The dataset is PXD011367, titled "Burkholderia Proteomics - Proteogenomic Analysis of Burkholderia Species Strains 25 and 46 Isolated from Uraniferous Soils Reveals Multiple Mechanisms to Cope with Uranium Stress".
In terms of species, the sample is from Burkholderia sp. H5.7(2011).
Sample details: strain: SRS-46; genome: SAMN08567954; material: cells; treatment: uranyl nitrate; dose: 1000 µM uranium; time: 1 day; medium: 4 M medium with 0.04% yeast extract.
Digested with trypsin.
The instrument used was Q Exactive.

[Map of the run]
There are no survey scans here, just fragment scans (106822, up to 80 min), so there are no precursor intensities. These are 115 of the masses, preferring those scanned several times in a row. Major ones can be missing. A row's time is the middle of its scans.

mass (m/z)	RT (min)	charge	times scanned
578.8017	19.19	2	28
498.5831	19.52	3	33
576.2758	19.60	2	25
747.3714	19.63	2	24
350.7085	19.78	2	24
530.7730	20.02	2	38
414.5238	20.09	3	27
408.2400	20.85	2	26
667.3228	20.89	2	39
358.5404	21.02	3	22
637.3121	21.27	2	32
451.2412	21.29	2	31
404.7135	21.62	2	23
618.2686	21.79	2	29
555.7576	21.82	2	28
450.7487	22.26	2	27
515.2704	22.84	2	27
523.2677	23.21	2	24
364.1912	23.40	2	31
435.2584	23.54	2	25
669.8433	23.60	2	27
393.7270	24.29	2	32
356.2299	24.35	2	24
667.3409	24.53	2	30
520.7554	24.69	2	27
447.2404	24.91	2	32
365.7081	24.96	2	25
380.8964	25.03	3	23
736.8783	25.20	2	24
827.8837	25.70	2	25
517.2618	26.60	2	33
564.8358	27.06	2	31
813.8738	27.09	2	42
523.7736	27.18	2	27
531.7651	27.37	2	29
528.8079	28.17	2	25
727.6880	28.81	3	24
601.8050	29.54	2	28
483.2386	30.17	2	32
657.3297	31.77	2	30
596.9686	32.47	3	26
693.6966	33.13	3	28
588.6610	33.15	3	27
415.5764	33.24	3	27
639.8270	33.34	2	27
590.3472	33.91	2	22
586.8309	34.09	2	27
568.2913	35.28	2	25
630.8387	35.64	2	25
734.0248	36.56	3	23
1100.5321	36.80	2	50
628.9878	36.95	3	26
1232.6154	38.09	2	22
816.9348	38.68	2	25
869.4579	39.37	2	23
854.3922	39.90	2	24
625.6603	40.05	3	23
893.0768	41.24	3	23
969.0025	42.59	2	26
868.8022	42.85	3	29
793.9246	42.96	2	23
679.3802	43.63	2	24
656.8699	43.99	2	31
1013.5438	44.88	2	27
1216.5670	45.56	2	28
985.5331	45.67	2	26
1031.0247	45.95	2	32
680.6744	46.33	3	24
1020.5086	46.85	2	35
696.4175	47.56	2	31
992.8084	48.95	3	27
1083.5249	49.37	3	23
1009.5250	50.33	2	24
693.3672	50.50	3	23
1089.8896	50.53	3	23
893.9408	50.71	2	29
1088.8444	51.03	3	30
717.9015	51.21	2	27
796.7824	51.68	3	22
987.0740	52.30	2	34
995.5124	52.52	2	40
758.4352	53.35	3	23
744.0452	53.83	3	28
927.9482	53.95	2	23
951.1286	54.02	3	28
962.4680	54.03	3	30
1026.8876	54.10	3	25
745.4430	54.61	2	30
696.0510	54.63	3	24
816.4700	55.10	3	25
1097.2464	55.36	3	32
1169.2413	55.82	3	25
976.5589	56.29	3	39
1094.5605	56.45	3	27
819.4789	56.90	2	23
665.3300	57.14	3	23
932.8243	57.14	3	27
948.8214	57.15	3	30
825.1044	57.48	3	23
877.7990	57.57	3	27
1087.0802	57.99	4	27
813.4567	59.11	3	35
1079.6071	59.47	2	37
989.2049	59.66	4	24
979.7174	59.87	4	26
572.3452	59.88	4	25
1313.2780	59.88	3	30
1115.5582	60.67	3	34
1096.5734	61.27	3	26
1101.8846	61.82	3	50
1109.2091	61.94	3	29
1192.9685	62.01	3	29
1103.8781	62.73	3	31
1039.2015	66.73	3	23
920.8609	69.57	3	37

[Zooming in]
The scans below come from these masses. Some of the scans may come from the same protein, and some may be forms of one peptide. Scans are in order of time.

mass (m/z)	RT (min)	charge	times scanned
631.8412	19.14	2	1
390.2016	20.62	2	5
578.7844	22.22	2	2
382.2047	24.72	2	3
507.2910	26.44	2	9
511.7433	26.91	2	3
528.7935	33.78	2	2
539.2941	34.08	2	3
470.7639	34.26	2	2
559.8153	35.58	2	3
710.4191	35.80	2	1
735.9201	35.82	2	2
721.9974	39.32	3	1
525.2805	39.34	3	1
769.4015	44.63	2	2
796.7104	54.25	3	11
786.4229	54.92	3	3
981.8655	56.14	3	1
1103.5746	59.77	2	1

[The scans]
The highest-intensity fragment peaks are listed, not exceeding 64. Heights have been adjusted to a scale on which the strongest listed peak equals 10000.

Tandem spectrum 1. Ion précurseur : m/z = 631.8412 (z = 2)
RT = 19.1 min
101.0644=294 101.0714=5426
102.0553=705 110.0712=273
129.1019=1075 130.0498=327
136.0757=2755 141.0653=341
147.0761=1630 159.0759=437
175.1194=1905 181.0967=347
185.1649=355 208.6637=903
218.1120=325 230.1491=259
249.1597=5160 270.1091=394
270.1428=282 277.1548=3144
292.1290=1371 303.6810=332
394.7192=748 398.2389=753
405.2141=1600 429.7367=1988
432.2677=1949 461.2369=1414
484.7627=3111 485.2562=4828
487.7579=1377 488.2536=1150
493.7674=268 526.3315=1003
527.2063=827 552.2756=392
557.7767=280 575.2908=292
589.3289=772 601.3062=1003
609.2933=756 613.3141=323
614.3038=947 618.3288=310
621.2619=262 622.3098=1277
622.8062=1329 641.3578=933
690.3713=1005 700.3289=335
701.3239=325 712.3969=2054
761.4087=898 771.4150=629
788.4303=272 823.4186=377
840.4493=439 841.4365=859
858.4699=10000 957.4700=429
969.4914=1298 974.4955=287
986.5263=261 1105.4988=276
Ranked matches: {"LYQPATKKDAQ": 0.99}
From: 3-hydroxyisobutyrate dehydrogenase (WJ53_07700, A0AB73G073, Burkholderia ubonensis)
Annotation: 147.08 -> y1 +Q, 218.11 -> y2 +A, 461.24 -> y4 +KD, 589.33 -> y5 +K, 690.37 -> y6 +T, 761.41 -> y7 +A, 858.47 -> y8 +P, 429.74 -> y8++, 986.53 -> y9 +Q, 493.77 -> y9++, 575.29 -> y10++ +Y, 277.15 -> b2 +LY, 405.21 -> b3 +Q, 130.05 -> y1-NH3, 840.45 -> y8-H2O, 841.44 -> y8-NH3, 969.49 -> y9-NH3, 484.76 -> y9-H2O++, 485.26 -> y9-NH3++, 249.16 -> a2, 230.15 -> internal TK, 270.14 -> internal PAT, 292.13 -> internal YQ, 398.24 -> internal PATK, 526.33 -> internal PATKK, 641.36 -> internal PATKKD, 101.07 -> Imm-Q, 136.08 -> Imm-Y

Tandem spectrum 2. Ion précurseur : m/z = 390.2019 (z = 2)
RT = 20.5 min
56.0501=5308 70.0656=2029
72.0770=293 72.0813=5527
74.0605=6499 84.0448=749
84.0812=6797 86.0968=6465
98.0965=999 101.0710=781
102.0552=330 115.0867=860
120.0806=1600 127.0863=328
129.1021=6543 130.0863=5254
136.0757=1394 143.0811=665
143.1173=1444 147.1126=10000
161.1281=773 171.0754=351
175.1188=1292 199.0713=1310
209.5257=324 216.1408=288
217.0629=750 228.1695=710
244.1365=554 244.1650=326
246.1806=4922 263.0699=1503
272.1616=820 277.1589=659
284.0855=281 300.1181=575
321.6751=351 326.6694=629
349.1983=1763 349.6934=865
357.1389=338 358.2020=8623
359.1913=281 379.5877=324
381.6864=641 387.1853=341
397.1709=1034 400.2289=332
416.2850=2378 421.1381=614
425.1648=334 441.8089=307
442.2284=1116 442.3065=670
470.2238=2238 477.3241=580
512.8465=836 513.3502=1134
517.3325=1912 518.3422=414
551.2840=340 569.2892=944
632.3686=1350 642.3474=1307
Ranked matches: {"M[Oxidation]DTGIVK": 0.99}
From: Cold shock-like protein CspA (BGV66_03565, A0A107QLG1, Burkholderia ubonensis)
Annotation: 147.11 -> y1 +K, 246.18 -> y2 +V, 416.29 -> y4 +GI, 517.33 -> y5 +T, 632.37 -> y6 +D, 263.07 -> b2 +M[Oxidation]D, 421.14 -> b4 +TG, 129.10 -> y1-H2O, 130.09 -> y1-NH3, 228.17 -> y2-H2O, 199.07 -> b2-CH4SO, 300.12 -> b3-CH4SO, 357.14 -> b4-CH4SO, 470.22 -> b5-CH4SO, 569.29 -> b6-CH4SO, 358.20 -> p-CH4SO++, 381.69 -> p-NH3++, 272.16 -> internal TGI, 387.19 -> internal DTGI, 72.08 -> Imm-V, 74.06 -> Imm-T, 84.08 -> Imm-K-NH3, 86.10 -> Imm-L/I

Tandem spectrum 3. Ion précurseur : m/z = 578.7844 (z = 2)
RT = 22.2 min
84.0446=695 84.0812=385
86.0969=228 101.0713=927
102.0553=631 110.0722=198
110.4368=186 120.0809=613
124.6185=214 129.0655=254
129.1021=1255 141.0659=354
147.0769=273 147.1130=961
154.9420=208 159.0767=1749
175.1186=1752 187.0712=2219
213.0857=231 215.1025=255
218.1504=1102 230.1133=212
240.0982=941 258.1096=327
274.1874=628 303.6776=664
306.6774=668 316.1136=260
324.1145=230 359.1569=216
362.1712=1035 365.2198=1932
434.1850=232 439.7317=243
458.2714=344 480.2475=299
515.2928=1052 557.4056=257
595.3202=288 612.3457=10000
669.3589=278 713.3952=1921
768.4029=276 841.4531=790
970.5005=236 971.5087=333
Ranked matches: {"GEEQTPGPSVR": 0.99}
From: Choline dehydrogenase (WJ35_21685, A0A1B4LKN5, Burkholderia ubonensis)
Annotation: 175.12 -> y1 +R, 274.19 -> y2 +V, 458.27 -> y4 +PS, 515.29 -> y5 +G, 612.35 -> y6 +P, 306.68 -> y6++, 713.40 -> y7 +T, 841.45 -> y8 +Q, 970.50 -> y9 +E, 187.07 -> b2 +GE, 316.11 -> b3 +E, 595.32 -> y6-NH3, 159.08 -> a2, 230.11 -> internal QT, 240.10 -> internal EQ-H2O, 258.11 -> internal EQ, 359.16 -> internal EQT, 84.04 -> Imm-E-H2O, 101.07 -> Imm-Q, 102.06 -> Imm-E

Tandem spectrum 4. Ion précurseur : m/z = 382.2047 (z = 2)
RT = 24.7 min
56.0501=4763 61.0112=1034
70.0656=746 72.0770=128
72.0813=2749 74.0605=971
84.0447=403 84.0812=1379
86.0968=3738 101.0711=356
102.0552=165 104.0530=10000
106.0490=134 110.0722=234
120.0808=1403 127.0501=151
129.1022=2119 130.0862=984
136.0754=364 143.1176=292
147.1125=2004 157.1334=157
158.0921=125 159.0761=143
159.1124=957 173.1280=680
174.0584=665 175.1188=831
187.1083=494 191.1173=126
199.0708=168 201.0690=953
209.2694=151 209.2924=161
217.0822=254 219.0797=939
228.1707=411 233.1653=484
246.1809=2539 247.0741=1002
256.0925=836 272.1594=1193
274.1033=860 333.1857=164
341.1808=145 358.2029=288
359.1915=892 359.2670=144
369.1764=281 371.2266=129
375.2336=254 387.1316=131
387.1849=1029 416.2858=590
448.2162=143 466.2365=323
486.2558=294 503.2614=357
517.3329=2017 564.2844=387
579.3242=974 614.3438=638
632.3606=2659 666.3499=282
Relative to scan 2, this peptide measures about 15.99 Da lighter. Shared peaks include scan 2's y1, y2, y4, y5 and y6. Moved by the same mass: that scan's b2 to 247.07.
Ranked matches: {"MDTGIVK": 0.99}
From: Cold shock-like protein CspA (BGV66_03565, A0A107QLG1, Burkholderia ubonensis)
Annotation: 147.11 -> y1 +K, 246.18 -> y2 +V, 359.27 -> y3 +I, 416.29 -> y4 +G, 517.33 -> y5 +T, 632.36 -> y6 +D, 247.07 -> b2 +MD, 129.10 -> y1-H2O, 130.09 -> y1-NH3, 228.17 -> y2-H2O, 614.34 -> y6-H2O, 387.13 -> b4-H2O, 219.08 -> a2, 159.08 -> internal TG, 199.07 -> internal DT-H2O, 217.08 -> internal DT, 256.09 -> internal DTG-H2O, 272.16 -> internal TGI, 274.10 -> internal DTG, 371.23 -> internal TGIV, 387.18 -> internal DTGI, 72.08 -> Imm-V, 74.06 -> Imm-T, 84.08 -> Imm-K-NH3, 86.10 -> Imm-L/I, 104.05 -> Imm-M

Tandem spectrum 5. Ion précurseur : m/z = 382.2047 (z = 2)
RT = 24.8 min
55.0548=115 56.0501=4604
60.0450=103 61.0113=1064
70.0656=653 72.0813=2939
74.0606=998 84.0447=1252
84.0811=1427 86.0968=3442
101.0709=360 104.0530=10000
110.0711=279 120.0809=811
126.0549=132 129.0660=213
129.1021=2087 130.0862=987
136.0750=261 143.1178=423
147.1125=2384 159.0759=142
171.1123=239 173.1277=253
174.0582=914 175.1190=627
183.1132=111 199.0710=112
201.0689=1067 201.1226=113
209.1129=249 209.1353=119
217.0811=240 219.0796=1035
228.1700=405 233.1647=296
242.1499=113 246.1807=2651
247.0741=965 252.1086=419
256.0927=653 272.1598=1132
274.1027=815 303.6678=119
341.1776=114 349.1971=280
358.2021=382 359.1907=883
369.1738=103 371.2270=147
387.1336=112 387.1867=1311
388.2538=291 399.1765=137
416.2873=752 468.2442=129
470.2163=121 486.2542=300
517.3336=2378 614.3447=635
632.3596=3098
Same precursor as scan 4 and at about the same time. Recurring here: that scan's b2, y1, y2, y4, y5 and y6.
Ranked matches: {"MDTGIVK": 0.95}
From: Cold shock-like protein CspA (BGV66_03565, A0A107QLG1, Burkholderia ubonensis)
Annotation: 147.11 -> y1 +K, 246.18 -> y2 +V, 416.29 -> y4 +GI, 517.33 -> y5 +T, 632.36 -> y6 +D, 247.07 -> b2 +MD, 129.10 -> y1-H2O, 130.09 -> y1-NH3, 228.17 -> y2-H2O, 614.34 -> y6-H2O, 387.13 -> b4-H2O, 219.08 -> a2, 143.12 -> internal GI-CO, 159.08 -> internal TG, 171.11 -> internal GI, 199.07 -> internal DT-H2O, 217.08 -> internal DT, 256.09 -> internal DTG-H2O, 272.16 -> internal TGI, 274.10 -> internal DTG, 371.23 -> internal TGIV, 387.19 -> internal DTGI, 72.08 -> Imm-V, 74.06 -> Imm-T, 84.08 -> Imm-K-NH3, 86.10 -> Imm-L/I, 104.05 -> Imm-M

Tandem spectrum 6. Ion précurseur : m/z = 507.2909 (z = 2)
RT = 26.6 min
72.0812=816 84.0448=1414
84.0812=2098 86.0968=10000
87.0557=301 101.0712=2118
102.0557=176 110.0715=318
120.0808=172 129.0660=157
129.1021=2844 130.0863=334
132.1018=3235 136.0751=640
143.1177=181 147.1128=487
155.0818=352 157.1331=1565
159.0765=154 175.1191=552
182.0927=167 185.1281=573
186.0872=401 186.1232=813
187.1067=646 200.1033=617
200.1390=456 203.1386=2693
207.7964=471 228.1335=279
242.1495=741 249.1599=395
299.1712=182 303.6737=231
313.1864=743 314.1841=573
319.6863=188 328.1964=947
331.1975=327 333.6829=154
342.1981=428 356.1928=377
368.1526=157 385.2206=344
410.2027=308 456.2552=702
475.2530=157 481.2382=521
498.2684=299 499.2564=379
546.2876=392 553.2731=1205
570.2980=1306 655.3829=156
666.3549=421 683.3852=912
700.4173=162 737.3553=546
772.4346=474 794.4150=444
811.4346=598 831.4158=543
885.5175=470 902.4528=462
Ranked matches: {"GKQAANIQAI": 0.99}
From: Cold shock-like protein CspA (BGV66_03565, A0A107QLG1, Burkholderia ubonensis)
Annotation: 132.10 -> y1 +I, 203.14 -> y2 +A, 331.20 -> y3 +Q, 186.12 -> b2 +GK, 314.18 -> b3 +Q, 385.22 -> b4 +A, 456.26 -> b5 +A, 570.30 -> b6 +N, 683.39 -> b7 +I, 342.20 -> b7++, 811.43 -> b8 +Q, 185.13 -> y2-H2O, 313.19 -> y3-H2O, 553.27 -> b6-NH3, 666.35 -> b7-NH3, 333.68 -> b7-NH3++, 794.42 -> b8-NH3, 186.09 -> internal AN, 200.10 -> internal QA, 200.14 -> internal NI-CO, 228.13 -> internal NI, 242.15 -> internal IQ, 299.17 -> internal ANI, 328.20 -> internal KQA, 356.19 -> internal NIQ, 84.04 -> Imm-Q-NH3, 84.08 -> Imm-K-NH3, 86.10 -> Imm-L/I, 87.06 -> Imm-N, 101.07 -> Imm-Q

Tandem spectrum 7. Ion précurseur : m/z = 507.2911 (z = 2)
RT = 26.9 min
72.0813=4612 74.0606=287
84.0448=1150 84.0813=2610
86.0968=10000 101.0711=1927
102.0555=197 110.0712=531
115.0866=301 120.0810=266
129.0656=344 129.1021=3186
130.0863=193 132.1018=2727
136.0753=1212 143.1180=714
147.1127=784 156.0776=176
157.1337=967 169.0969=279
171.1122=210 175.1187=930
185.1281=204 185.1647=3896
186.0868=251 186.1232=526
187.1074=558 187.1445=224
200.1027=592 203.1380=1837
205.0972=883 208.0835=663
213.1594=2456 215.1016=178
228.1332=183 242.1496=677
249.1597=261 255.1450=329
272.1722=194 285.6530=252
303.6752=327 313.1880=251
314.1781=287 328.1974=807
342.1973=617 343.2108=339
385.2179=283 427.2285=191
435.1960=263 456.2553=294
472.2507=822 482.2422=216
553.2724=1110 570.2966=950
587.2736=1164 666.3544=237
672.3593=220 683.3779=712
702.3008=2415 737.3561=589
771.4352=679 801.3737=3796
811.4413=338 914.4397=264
The same precursor as scan 6 and at about the same time. Recurring here: that scan's b4, b5, b6, b7, b7++, b8, y1 and y2.
Ranked matches: {"GKQAANIQAI": 0.99}
From: Cold shock-like protein CspA (BGV66_03565, A0A107QLG1, Burkholderia ubonensis)
Annotation: 132.10 -> y1 +I, 203.14 -> y2 +A, 186.12 -> b2 +GK, 314.18 -> b3 +Q, 385.22 -> b4 +A, 456.26 -> b5 +A, 570.30 -> b6 +N, 285.65 -> b6++, 683.38 -> b7 +I, 342.20 -> b7++, 811.44 -> b8 +Q, 185.13 -> y2-H2O, 313.19 -> y3-H2O, 169.10 -> b2-NH3, 553.27 -> b6-NH3, 666.35 -> b7-NH3, 328.20 -> internal KQA, 427.23 -> internal ANIQ, 84.04 -> Imm-Q-NH3, 84.08 -> Imm-K-NH3, 86.10 -> Imm-L/I, 101.07 -> Imm-Q
Further peaks fit a co-eluting peptide: VLVDDEAPR, 2+, precursor 507.27. Ions: 175.12 -> y1, 213.16 -> b2, 272.17 -> y2, 343.21 -> y3, 472.25 -> y4, 587.27 -> y5, 702.30 -> y6, 801.37 -> y7

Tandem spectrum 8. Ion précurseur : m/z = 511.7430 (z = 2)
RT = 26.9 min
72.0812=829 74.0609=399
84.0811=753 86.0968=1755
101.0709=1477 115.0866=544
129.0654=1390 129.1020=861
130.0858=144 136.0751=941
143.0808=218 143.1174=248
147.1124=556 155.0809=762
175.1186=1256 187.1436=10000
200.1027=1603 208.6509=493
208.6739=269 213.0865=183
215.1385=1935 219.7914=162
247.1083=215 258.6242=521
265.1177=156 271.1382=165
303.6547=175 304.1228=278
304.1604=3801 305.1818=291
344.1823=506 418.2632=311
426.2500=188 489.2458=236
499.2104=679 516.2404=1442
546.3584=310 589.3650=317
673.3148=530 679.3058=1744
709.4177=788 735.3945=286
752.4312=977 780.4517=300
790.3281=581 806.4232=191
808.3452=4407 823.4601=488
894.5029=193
Ranked matches: {"TIEYPDER": 0.99}
From: UvrABC system protein A (uvrA, A0AAX2RNA4, Burkholderia cepacia)
Annotation: 175.12 -> y1 +R, 304.16 -> y2 +E, 516.24 -> y4 +PD, 258.62 -> y4++, 679.31 -> y5 +Y, 808.35 -> y6 +E, 215.14 -> b2 +TI, 344.18 -> b3 +E, 499.21 -> y4-NH3, 790.33 -> y6-H2O, 74.06 -> a1, 187.14 -> a2, 213.09 -> internal PD, 86.10 -> Imm-L/I, 136.08 -> Imm-Y

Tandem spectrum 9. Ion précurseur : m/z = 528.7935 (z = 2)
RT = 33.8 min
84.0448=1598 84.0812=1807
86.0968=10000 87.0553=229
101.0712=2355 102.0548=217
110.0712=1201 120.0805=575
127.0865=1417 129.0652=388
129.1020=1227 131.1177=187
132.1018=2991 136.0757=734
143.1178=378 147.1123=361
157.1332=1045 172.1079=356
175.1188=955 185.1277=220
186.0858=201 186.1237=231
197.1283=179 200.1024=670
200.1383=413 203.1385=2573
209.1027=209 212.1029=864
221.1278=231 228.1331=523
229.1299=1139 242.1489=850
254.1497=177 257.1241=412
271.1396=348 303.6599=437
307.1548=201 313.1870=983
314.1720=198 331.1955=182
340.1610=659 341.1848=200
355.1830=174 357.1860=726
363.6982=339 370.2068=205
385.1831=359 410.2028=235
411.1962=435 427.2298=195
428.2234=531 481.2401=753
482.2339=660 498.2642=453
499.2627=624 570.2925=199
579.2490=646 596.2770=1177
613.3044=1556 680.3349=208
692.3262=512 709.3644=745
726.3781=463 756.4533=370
Ranked matches: {"GK[Carbamyl]QAANIQAI": 0.50, "[Carbamyl]-GKQAANIQAI": 0.40}
The peaks do not settle the modification site.
From: Cold shock-like protein CspA (BGV66_03565, A0A107QLG1, Burkholderia ubonensis)
Annotation under the best match: 132.10 -> y1 +I, 203.14 -> y2 +A, 331.20 -> y3 +Q, 229.13 -> b2 +GK[Carbamyl], 357.19 -> b3 +Q, 428.22 -> b4 +A, 499.26 -> b5 +A, 613.30 -> b6 +N, 307.15 -> b6++, 726.38 -> b7 +I, 363.70 -> b7++, 185.13 -> y2-H2O, 313.19 -> y3-H2O, 314.17 -> y3-NH3, 212.10 -> b2-NH3, 340.16 -> b3-NH3, 411.20 -> b4-NH3, 482.23 -> b5-NH3, 596.28 -> b6-NH3, 709.36 -> b7-NH3, 355.18 -> b7-NH3++, 172.11 -> internal QA-CO, 186.09 -> internal AN, 200.10 -> internal QA, 200.14 -> internal NI-CO, 228.13 -> internal NI, 242.15 -> internal IQ, 257.12 -> internal AAN, 271.14 -> internal QAA, 370.21 -> internal AANI, 385.18 -> internal QAAN, 427.23 -> internal ANIQ, 84.04 -> Imm-Q-NH3, 86.10 -> Imm-L/I, 87.06 -> Imm-N, 101.07 -> Imm-Q

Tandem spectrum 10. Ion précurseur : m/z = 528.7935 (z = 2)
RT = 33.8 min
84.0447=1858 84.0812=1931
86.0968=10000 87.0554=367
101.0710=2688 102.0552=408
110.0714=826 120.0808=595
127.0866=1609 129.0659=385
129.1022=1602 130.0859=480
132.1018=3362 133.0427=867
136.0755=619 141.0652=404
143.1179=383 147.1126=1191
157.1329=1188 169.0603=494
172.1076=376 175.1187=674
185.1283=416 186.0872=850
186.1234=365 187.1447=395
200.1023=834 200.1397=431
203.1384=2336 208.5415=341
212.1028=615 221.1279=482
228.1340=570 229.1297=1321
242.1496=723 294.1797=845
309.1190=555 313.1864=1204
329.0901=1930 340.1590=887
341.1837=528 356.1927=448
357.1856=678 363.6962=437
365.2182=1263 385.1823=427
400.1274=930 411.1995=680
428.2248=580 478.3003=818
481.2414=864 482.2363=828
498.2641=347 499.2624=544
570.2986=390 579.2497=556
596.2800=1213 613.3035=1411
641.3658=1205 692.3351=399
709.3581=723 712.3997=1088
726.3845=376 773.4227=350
Ranked matches: {"GK[Carbamyl]QAANIQAI": 0.45, "[Carbamyl]-GKQAANIQAI": 0.45}
The peaks do not settle the modification site.
From: Cold shock-like protein CspA (BGV66_03565, A0A107QLG1, Burkholderia ubonensis)
Annotation under the best match: 132.10 -> y1 +I, 203.14 -> y2 +A, 229.13 -> b2 +GK[Carbamyl], 357.19 -> b3 +Q, 428.22 -> b4 +A, 499.26 -> b5 +A, 613.30 -> b6 +N, 726.38 -> b7 +I, 363.70 -> b7++, 185.13 -> y2-H2O, 313.19 -> y3-H2O, 212.10 -> b2-NH3, 340.16 -> b3-NH3, 411.20 -> b4-NH3, 482.24 -> b5-NH3, 596.28 -> b6-NH3, 709.36 -> b7-NH3, 172.11 -> internal QA-CO, 186.09 -> internal AN, 200.10 -> internal QA, 200.14 -> internal NI-CO, 228.13 -> internal NI, 242.15 -> internal IQ, 356.19 -> internal NIQ, 385.18 -> internal QAAN, 84.04 -> Imm-Q-NH3, 86.10 -> Imm-L/I, 87.06 -> Imm-N, 101.07 -> Imm-Q

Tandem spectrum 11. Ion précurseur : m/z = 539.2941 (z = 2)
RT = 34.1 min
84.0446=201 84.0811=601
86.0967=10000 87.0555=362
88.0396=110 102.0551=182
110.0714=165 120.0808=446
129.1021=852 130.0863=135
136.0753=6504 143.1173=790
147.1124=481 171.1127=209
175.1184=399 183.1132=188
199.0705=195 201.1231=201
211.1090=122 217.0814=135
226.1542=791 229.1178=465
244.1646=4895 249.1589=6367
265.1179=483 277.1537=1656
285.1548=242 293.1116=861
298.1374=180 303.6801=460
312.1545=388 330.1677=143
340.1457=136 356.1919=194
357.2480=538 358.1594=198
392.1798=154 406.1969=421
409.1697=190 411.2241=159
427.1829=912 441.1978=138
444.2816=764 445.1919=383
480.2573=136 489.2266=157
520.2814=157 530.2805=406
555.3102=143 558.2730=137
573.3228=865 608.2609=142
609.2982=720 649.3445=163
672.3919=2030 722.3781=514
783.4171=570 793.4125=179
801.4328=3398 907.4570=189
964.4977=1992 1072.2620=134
Ranked matches: {"IYEVESLPK": 0.99}
From: UvrABC system protein A (uvrA, A0AAX2RNA4, Burkholderia cepacia)
Annotation: 147.11 -> y1 +K, 244.16 -> y2 +P, 357.25 -> y3 +L, 444.28 -> y4 +S, 573.32 -> y5 +E, 672.39 -> y6 +V, 801.43 -> y7 +E, 964.50 -> y8 +Y, 277.15 -> b2 +IY, 406.20 -> b3 +E, 129.10 -> y1-H2O, 130.09 -> y1-NH3, 226.15 -> y2-H2O, 555.31 -> y5-H2O, 783.42 -> y7-H2O, 249.16 -> a2, 183.11 -> internal SL-H2O, 199.07 -> internal ES-H2O, 201.12 -> internal SL, 211.11 -> internal EV-H2O, 217.08 -> internal ES, 229.12 -> internal EV, 265.12 -> internal YE-CO, 293.11 -> internal YE, 312.15 -> internal ESL-H2O, 330.17 -> internal ESL, 358.16 -> internal EVE, 392.18 -> internal YEV, 445.19 -> internal EVES, 84.04 -> Imm-E-H2O, 84.08 -> Imm-K-NH3, 86.10 -> Imm-L/I, 102.06 -> Imm-E, 136.08 -> Imm-Y

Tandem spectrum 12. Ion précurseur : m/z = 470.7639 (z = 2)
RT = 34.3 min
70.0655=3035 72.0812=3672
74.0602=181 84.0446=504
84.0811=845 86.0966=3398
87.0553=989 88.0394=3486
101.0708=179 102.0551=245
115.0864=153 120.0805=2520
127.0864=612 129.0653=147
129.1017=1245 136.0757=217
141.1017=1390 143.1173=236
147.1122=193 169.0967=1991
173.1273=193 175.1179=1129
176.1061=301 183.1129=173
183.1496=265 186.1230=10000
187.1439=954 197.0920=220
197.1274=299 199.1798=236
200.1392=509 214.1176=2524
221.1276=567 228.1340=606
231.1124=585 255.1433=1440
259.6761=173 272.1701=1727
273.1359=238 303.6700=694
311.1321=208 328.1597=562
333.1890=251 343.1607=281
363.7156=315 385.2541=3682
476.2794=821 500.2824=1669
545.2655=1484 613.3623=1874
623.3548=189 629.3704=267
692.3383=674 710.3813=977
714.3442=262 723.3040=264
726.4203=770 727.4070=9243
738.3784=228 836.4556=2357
Ranked matches: {"NVNLDLPR": 0.99}
From: UvrABC system protein A (uvrA, A0AAX2RNA4, Burkholderia cepacia)
Annotation: 175.12 -> y1 +R, 272.17 -> y2 +P, 385.25 -> y3 +L, 500.28 -> y4 +D, 613.36 -> y5 +L, 727.41 -> y6 +N, 214.12 -> b2 +NV, 328.16 -> b3 +N, 255.14 -> y2-NH3, 710.38 -> y6-NH3, 197.09 -> b2-NH3, 311.13 -> b3-NH3, 87.06 -> a1, 186.12 -> a2, 200.14 -> internal NL-CO, 228.13 -> internal NL, 343.16 -> internal NLD, 70.07 -> Imm-P, 72.08 -> Imm-V, 86.10 -> Imm-L/I, 88.04 -> Imm-D

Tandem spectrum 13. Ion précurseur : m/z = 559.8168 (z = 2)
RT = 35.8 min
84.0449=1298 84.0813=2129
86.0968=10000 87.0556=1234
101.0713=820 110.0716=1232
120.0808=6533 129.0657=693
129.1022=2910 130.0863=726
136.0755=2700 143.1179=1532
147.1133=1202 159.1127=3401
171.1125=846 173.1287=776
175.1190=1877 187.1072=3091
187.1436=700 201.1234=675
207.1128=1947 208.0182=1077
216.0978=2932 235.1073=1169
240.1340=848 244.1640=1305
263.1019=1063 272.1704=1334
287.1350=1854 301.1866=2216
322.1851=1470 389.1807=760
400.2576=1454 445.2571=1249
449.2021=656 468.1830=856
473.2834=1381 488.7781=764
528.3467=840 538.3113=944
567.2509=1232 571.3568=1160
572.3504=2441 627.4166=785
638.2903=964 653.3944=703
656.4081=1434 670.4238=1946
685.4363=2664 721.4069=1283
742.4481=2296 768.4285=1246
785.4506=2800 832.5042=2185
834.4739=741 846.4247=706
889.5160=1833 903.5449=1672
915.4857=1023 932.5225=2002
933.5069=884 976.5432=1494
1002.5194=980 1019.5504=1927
Ranked matches: {"VSFDVK[Carbamyl]VGPK": 0.90}
From: Cold shock-like protein CspA (BGV66_03565, A0A107QLG1, Burkholderia ubonensis)
Annotation: 147.11 -> y1 +K, 244.16 -> y2 +P, 301.19 -> y3 +G, 400.26 -> y4 +V, 571.36 -> y5 +K[Carbamyl], 670.42 -> y6 +V, 785.45 -> y7 +D, 932.52 -> y8 +F, 1019.55 -> y9 +S, 187.11 -> b2 +VS, 449.20 -> b4 +FD, 129.10 -> y1-H2O, 130.09 -> y1-NH3, 653.39 -> y6-NH3, 768.43 -> y7-NH3, 915.49 -> y8-NH3, 1002.52 -> y9-NH3, 159.11 -> a2, 84.08 -> Imm-K-NH3, 120.08 -> Imm-F

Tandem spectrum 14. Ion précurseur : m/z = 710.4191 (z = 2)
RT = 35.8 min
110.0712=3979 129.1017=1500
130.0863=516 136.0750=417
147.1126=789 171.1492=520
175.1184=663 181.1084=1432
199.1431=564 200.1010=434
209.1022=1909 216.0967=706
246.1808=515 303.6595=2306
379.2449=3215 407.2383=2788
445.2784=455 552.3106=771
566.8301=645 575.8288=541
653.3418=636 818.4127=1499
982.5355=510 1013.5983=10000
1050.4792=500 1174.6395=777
Ranked matches: {"VVAHPSLSLAAGAVK": 0.99}
From: UvrABC system protein A (uvrA, A0AAX2RNA4, Burkholderia cepacia)
Annotation: 147.11 -> y1 +K, 246.18 -> y2 +V, 445.28 -> y5 +AGA, 1013.60 -> y11, 575.83 -> y12++ +H, 199.14 -> b2 +VV, 407.24 -> b4 +AH, 552.31 -> b12++, 1174.64 -> b13 +A, 129.10 -> y1-H2O, 130.09 -> y1-NH3, 566.83 -> y12-H2O++, 171.15 -> a2, 379.24 -> a4, 181.11 -> internal AH-CO, 200.10 -> internal AAG, 209.10 -> internal AH, 110.07 -> Imm-H

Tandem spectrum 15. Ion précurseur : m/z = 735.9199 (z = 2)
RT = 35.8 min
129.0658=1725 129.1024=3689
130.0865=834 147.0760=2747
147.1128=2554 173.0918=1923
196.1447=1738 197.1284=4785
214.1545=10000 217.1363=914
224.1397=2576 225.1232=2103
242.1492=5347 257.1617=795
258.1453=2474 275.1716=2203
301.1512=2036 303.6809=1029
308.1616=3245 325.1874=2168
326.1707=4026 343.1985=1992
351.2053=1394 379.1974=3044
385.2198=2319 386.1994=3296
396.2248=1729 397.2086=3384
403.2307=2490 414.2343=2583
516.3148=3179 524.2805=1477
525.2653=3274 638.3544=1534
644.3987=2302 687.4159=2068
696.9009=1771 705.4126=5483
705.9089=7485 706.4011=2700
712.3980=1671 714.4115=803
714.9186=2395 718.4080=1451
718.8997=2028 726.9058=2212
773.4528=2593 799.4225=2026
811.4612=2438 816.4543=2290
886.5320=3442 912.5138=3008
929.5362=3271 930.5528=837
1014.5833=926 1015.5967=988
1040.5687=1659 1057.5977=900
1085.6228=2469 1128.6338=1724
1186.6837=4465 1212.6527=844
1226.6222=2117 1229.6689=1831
Ranked matches: {"GLGGTGVVGTLARGAGK": 0.50}
From: Amidohydrolase family protein (DM43_1660, A0AA89C9G4, Burkholderia cepacia), if the peptide is right
Annotation: 147.11 -> y1 +K, 275.17 -> y3 +AG, 773.45 -> y8, 929.54 -> y10 +VG, 1085.62 -> y12 +GV, 1186.68 -> y13 +T, 386.20 -> b5, 799.42 -> b10, 912.51 -> b11 +L, 129.10 -> y1-H2O, 130.09 -> y1-NH3, 258.15 -> y3-NH3, 524.28 -> b7-H2O, 726.91 -> p-H2O++

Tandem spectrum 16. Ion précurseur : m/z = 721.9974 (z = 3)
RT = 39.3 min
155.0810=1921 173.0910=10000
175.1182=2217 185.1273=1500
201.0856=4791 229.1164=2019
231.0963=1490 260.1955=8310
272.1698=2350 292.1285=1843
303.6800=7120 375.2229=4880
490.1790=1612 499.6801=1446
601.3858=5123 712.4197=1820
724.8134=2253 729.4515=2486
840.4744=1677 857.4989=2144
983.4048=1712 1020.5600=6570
Ranked matches: unidentified

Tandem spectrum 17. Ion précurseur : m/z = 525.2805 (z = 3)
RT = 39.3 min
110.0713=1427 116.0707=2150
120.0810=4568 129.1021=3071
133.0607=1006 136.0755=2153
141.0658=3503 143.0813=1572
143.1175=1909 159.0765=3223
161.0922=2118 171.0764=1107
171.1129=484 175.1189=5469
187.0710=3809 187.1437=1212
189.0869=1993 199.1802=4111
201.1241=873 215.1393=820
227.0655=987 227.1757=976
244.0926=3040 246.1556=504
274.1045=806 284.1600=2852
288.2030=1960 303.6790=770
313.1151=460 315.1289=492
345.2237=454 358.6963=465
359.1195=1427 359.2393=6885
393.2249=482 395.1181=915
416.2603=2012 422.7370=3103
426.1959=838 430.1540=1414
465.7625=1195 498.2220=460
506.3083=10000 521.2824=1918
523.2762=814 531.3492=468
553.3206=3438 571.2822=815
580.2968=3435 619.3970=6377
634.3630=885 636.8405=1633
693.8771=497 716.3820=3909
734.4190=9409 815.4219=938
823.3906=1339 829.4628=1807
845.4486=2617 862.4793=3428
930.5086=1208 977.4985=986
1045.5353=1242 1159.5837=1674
Ranked matches: {"STLINDTLYHAVAR": 0.99}
From: UvrABC system protein A (uvrA, A0AAX2RNA4, Burkholderia cepacia)
Annotation: 175.12 -> y1 +R, 246.16 -> y2 +A, 345.22 -> y3 +V, 416.26 -> y4 +A, 553.32 -> y5 +H, 716.38 -> y6 +Y, 358.70 -> y6++, 829.46 -> y7 +L, 930.51 -> y8 +T, 465.76 -> y8++, 1045.54 -> y9 +D, 523.28 -> y9++, 1159.58 -> y10 +N, 580.30 -> y10++, 636.84 -> y11++ +I, 189.09 -> b2 +ST, 171.08 -> b2-H2O, 284.16 -> b3-H2O, 571.28 -> b10-NH3++, 161.09 -> a2, 110.07 -> Imm-H, 136.08 -> Imm-Y

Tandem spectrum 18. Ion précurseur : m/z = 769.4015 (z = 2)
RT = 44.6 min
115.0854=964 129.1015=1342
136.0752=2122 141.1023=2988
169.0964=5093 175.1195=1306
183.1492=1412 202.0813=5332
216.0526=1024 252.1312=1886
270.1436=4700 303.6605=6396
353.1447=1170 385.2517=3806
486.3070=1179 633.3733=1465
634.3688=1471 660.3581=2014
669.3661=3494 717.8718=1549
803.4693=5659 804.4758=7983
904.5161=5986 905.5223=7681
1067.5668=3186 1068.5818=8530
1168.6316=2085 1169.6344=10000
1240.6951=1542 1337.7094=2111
Ranked matches: {"SNPATYTGLFTPIR": 0.99}
From: UvrABC system protein A (uvrA, A0AAX2RNA4, Burkholderia cepacia)
Annotation: 175.12 -> y1 +R, 385.25 -> y3 +PI, 486.31 -> y4 +T, 633.37 -> y5 +F, 803.47 -> y7 +GL, 904.52 -> y8 +T, 1168.63 -> y10 +TY, 202.08 -> b2 +SN, 660.36 -> y12-NH3++, 353.14 -> b4-NH3, 252.13 -> internal PAT-H2O, 270.14 -> internal PAT, 136.08 -> Imm-Y

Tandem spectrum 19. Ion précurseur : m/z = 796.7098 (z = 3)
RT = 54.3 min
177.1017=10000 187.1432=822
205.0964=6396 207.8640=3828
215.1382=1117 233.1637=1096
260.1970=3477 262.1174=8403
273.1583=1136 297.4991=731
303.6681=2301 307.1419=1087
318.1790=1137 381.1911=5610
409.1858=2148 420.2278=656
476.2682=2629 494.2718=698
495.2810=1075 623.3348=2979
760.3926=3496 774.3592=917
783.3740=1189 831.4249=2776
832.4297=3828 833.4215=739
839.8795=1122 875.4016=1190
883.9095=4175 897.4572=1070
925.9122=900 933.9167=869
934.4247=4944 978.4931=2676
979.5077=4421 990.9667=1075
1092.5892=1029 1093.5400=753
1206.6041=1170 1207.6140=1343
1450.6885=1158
Ranked matches: {"GFGFITSDNGGEDLFAHFSEIK": 0.99}
From: Cold shock-like protein CspA (BGV66_03565, A0A107QLG1, Burkholderia ubonensis)
Annotation: 260.20 -> y2 +IK, 476.27 -> y4 +SE, 623.33 -> y5 +F, 760.39 -> y6 +H, 831.42 -> y7 +A, 978.49 -> y8 +F, 1206.60 -> y10 +DL, 839.88 -> y15++, 933.92 -> y17++ +TS, 205.10 -> b2 +GF, 262.12 -> b3 +G, 409.19 -> b4 +F, 177.10 -> a2, 381.19 -> a4, 187.14 -> internal IT-CO, 215.14 -> internal IT, 318.18 -> internal GFI, 1207.61 -> y10 isotope

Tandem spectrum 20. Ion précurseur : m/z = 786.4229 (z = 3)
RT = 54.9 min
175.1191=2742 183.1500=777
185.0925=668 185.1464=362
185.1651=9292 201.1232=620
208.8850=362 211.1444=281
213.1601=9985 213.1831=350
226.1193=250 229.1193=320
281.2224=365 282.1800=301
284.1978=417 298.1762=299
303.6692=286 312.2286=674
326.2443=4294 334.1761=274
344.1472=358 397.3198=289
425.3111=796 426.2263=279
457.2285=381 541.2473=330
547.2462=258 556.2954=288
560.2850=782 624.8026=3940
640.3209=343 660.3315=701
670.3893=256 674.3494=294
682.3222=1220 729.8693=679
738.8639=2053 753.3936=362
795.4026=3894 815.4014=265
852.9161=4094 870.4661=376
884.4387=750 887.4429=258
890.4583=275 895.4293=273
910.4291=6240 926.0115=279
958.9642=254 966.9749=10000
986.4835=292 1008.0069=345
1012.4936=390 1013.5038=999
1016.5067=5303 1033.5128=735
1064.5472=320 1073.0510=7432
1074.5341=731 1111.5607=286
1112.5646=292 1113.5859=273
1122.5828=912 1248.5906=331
Ranked matches: {"IVLVLDDILDEGETMAAIRDR": 0.99}
From: Hypoxanthine phosphoribosyltransferase (VL15_33785, A0A0J5ZB23, Burkholderia cepacia)
Annotation: 175.12 -> y1 +R, 560.29 -> y10++, 1248.59 -> y11 +E, 624.80 -> y11++, 682.32 -> y12++ +D, 738.86 -> y13++ +L, 795.40 -> y14++ +I, 852.92 -> y15++ +D, 910.43 -> y16++ +D, 966.97 -> y17++ +L, 1016.51 -> y18++ +V, 1073.05 -> y19++ +L, 1122.58 -> y20++ +V, 213.16 -> b2 +IV, 326.24 -> b3 +L, 425.31 -> b4 +V, 1064.55 -> y19-NH3++, 1113.59 -> y20-H2O++, 185.17 -> a2, 397.32 -> a4, 201.12 -> internal LD-CO, 229.12 -> internal LD, 312.23 -> internal VLV, 344.15 -> internal LDD, 457.23 -> internal LDDI

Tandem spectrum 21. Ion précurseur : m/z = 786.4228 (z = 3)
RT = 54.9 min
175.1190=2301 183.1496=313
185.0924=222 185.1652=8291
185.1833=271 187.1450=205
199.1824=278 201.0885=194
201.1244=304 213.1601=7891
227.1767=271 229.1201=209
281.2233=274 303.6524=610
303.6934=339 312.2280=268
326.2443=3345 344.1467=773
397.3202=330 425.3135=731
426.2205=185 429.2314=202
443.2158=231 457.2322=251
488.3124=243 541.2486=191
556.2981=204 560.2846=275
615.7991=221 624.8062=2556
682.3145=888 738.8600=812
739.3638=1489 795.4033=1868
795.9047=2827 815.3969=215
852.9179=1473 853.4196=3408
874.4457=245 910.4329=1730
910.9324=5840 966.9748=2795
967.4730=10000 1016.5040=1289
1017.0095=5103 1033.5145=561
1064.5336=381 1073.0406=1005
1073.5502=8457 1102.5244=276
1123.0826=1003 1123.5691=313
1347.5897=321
Same precursor as scan 20 and at about the same time. Shared peaks include scan 20's y12++, y13++, y14++, y15++, y16++, y17++, y18++ and y19++.
Ranked matches: {"IVLVLDDILDEGETMAAIRDR": 0.99}
From: Hypoxanthine phosphoribosyltransferase (VL15_33785, A0A0J5ZB23, Burkholderia cepacia)
Annotation: 175.12 -> y1 +R, 560.28 -> y10++, 624.81 -> y11++ +E, 682.31 -> y12++ +D, 738.86 -> y13++ +L, 795.40 -> y14++ +I, 852.92 -> y15++ +D, 910.43 -> y16++ +D, 966.97 -> y17++ +L, 1016.50 -> y18++ +V, 1073.04 -> y19++ +L, 213.16 -> b2 +IV, 326.24 -> b3 +L, 425.31 -> b4 +V, 1102.52 -> y10-NH3, 615.80 -> y11-H2O++, 1064.53 -> y19-NH3++, 185.17 -> a2, 397.32 -> a4, 199.18 -> internal IL-CO, 201.12 -> internal LD-CO, 227.18 -> internal IL, 229.12 -> internal LD, 312.23 -> internal VLV, 344.15 -> internal LDD, 443.22 -> internal VLDD, 457.23 -> internal LDDI, 795.90 -> y14++ isotope

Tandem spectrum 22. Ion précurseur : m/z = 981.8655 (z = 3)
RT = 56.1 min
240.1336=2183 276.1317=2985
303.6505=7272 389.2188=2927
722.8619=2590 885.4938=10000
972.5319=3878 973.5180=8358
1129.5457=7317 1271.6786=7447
Ranked matches: {"QFLQLMEKPDVDLIEGLSPAISIEQK isolated at M+2": 0.60}
From: UvrABC system protein A (uvrA, A0AAX2RNA4, Burkholderia cepacia), if the peptide is right
Annotation: 885.49 -> y8, 972.53 -> y9 +S, 1271.68 -> y12 +EGL, 276.13 -> b2 +QF, 389.22 -> b3 +L, 722.86 -> b12++

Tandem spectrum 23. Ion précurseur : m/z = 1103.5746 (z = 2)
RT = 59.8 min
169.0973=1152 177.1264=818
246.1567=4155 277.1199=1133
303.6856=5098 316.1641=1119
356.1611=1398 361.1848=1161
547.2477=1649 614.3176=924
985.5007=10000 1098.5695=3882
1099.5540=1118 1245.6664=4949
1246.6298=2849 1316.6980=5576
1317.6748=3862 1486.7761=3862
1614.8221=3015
Ranked matches: {"EFPAFGAGLAFLPLLDADDAR": 0.90}
From: PadR family transcriptional regulator (VL15_19375, A0A0J5WK48, Burkholderia cepacia)
Annotation: 246.16 -> y2 +AR, 361.18 -> y3 +D, 547.25 -> y5 +AD, 985.50 -> y9, 1098.57 -> y10 +L, 1245.67 -> y11 +F, 1316.70 -> y12 +A, 1486.78 -> y14 +GL, 1614.82 -> y16 +GA, 277.12 -> b2 +EF, 614.32 -> y11-H2O++, 356.16 -> b3-H2O, 169.10 -> internal PA, 316.16 -> internal FPA

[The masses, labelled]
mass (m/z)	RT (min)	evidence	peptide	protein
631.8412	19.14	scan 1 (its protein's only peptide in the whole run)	LYQPATKKDAQ	3-hydroxyisobutyrate dehydrogenase (A0AB73G073) (rests on one peptide)
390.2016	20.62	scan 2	M[Oxidation]DTGIVK	Cold shock-like protein CspA (A0A107QLG1)
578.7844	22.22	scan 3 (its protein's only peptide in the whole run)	GEEQTPGPSVR	Choline dehydrogenase (A0A1B4LKN5) (rests on one peptide)
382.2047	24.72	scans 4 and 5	MDTGIVK	Cold shock-like protein CspA (A0A107QLG1)
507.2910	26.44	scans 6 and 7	GKQAANIQAI	Cold shock-like protein CspA (A0A107QLG1)
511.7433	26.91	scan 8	TIEYPDER	uvrA
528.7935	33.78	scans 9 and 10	GK[Carbamyl]QAANIQAI (site uncertain)	Cold shock-like protein CspA (A0A107QLG1)
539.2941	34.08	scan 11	IYEVESLPK	uvrA
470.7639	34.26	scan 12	NVNLDLPR	uvrA
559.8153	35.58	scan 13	VSFDVK[Carbamyl]VGPK	Cold shock-like protein CspA (A0A107QLG1)
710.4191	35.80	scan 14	VVAHPSLSLAAGAVK	uvrA
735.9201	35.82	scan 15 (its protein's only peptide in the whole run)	GLGGTGVVGTLARGAGK (only a guess)	Amidohydrolase family protein (A0AA89C9G4), if the peptide is right (rests on one peptide)
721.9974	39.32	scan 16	unlabelled	-
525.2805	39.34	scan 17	STLINDTLYHAVAR	uvrA
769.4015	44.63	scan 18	SNPATYTGLFTPIR	uvrA
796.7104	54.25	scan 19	GFGFITSDNGGEDLFAHFSEIK	Cold shock-like protein CspA (A0A107QLG1)
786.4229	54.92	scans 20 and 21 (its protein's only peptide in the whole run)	IVLVLDDILDEGETMAAIRDR	Hypoxanthine phosphoribosyltransferase (A0A0J5ZB23) (rests on one peptide)
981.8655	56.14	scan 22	QFLQLMEKPDVDLIEGLSPAISIEQK isolated at M+2 (uncertain)	uvrA, if the peptide is right
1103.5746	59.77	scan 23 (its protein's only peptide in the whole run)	EFPAFGAGLAFLPLLDADDAR	PadR family transcriptional regulator (A0A0J5WK48) (rests on one peptide)

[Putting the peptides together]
- Scans 2, 4, 5, 6, 7, 9, 10, 13 and 19: 4 peptides of Cold shock-like protein CspA (BGV66_03565, A0A107QLG1, Burkholderia ubonensis). These scans cover residues 1-7, 14-35 and 48-67 of its 67 residues.
- Scans 8, 11, 12, 14, 17 and 18: 6 peptides of UvrABC system protein A (uvrA, A0AAX2RNA4, Burkholderia cepacia). These scans cover residues 16-23, 193-201, 302-316, 609-616, 659-672 and 710-723 of its 961 residues. Scan 22 may belong here too.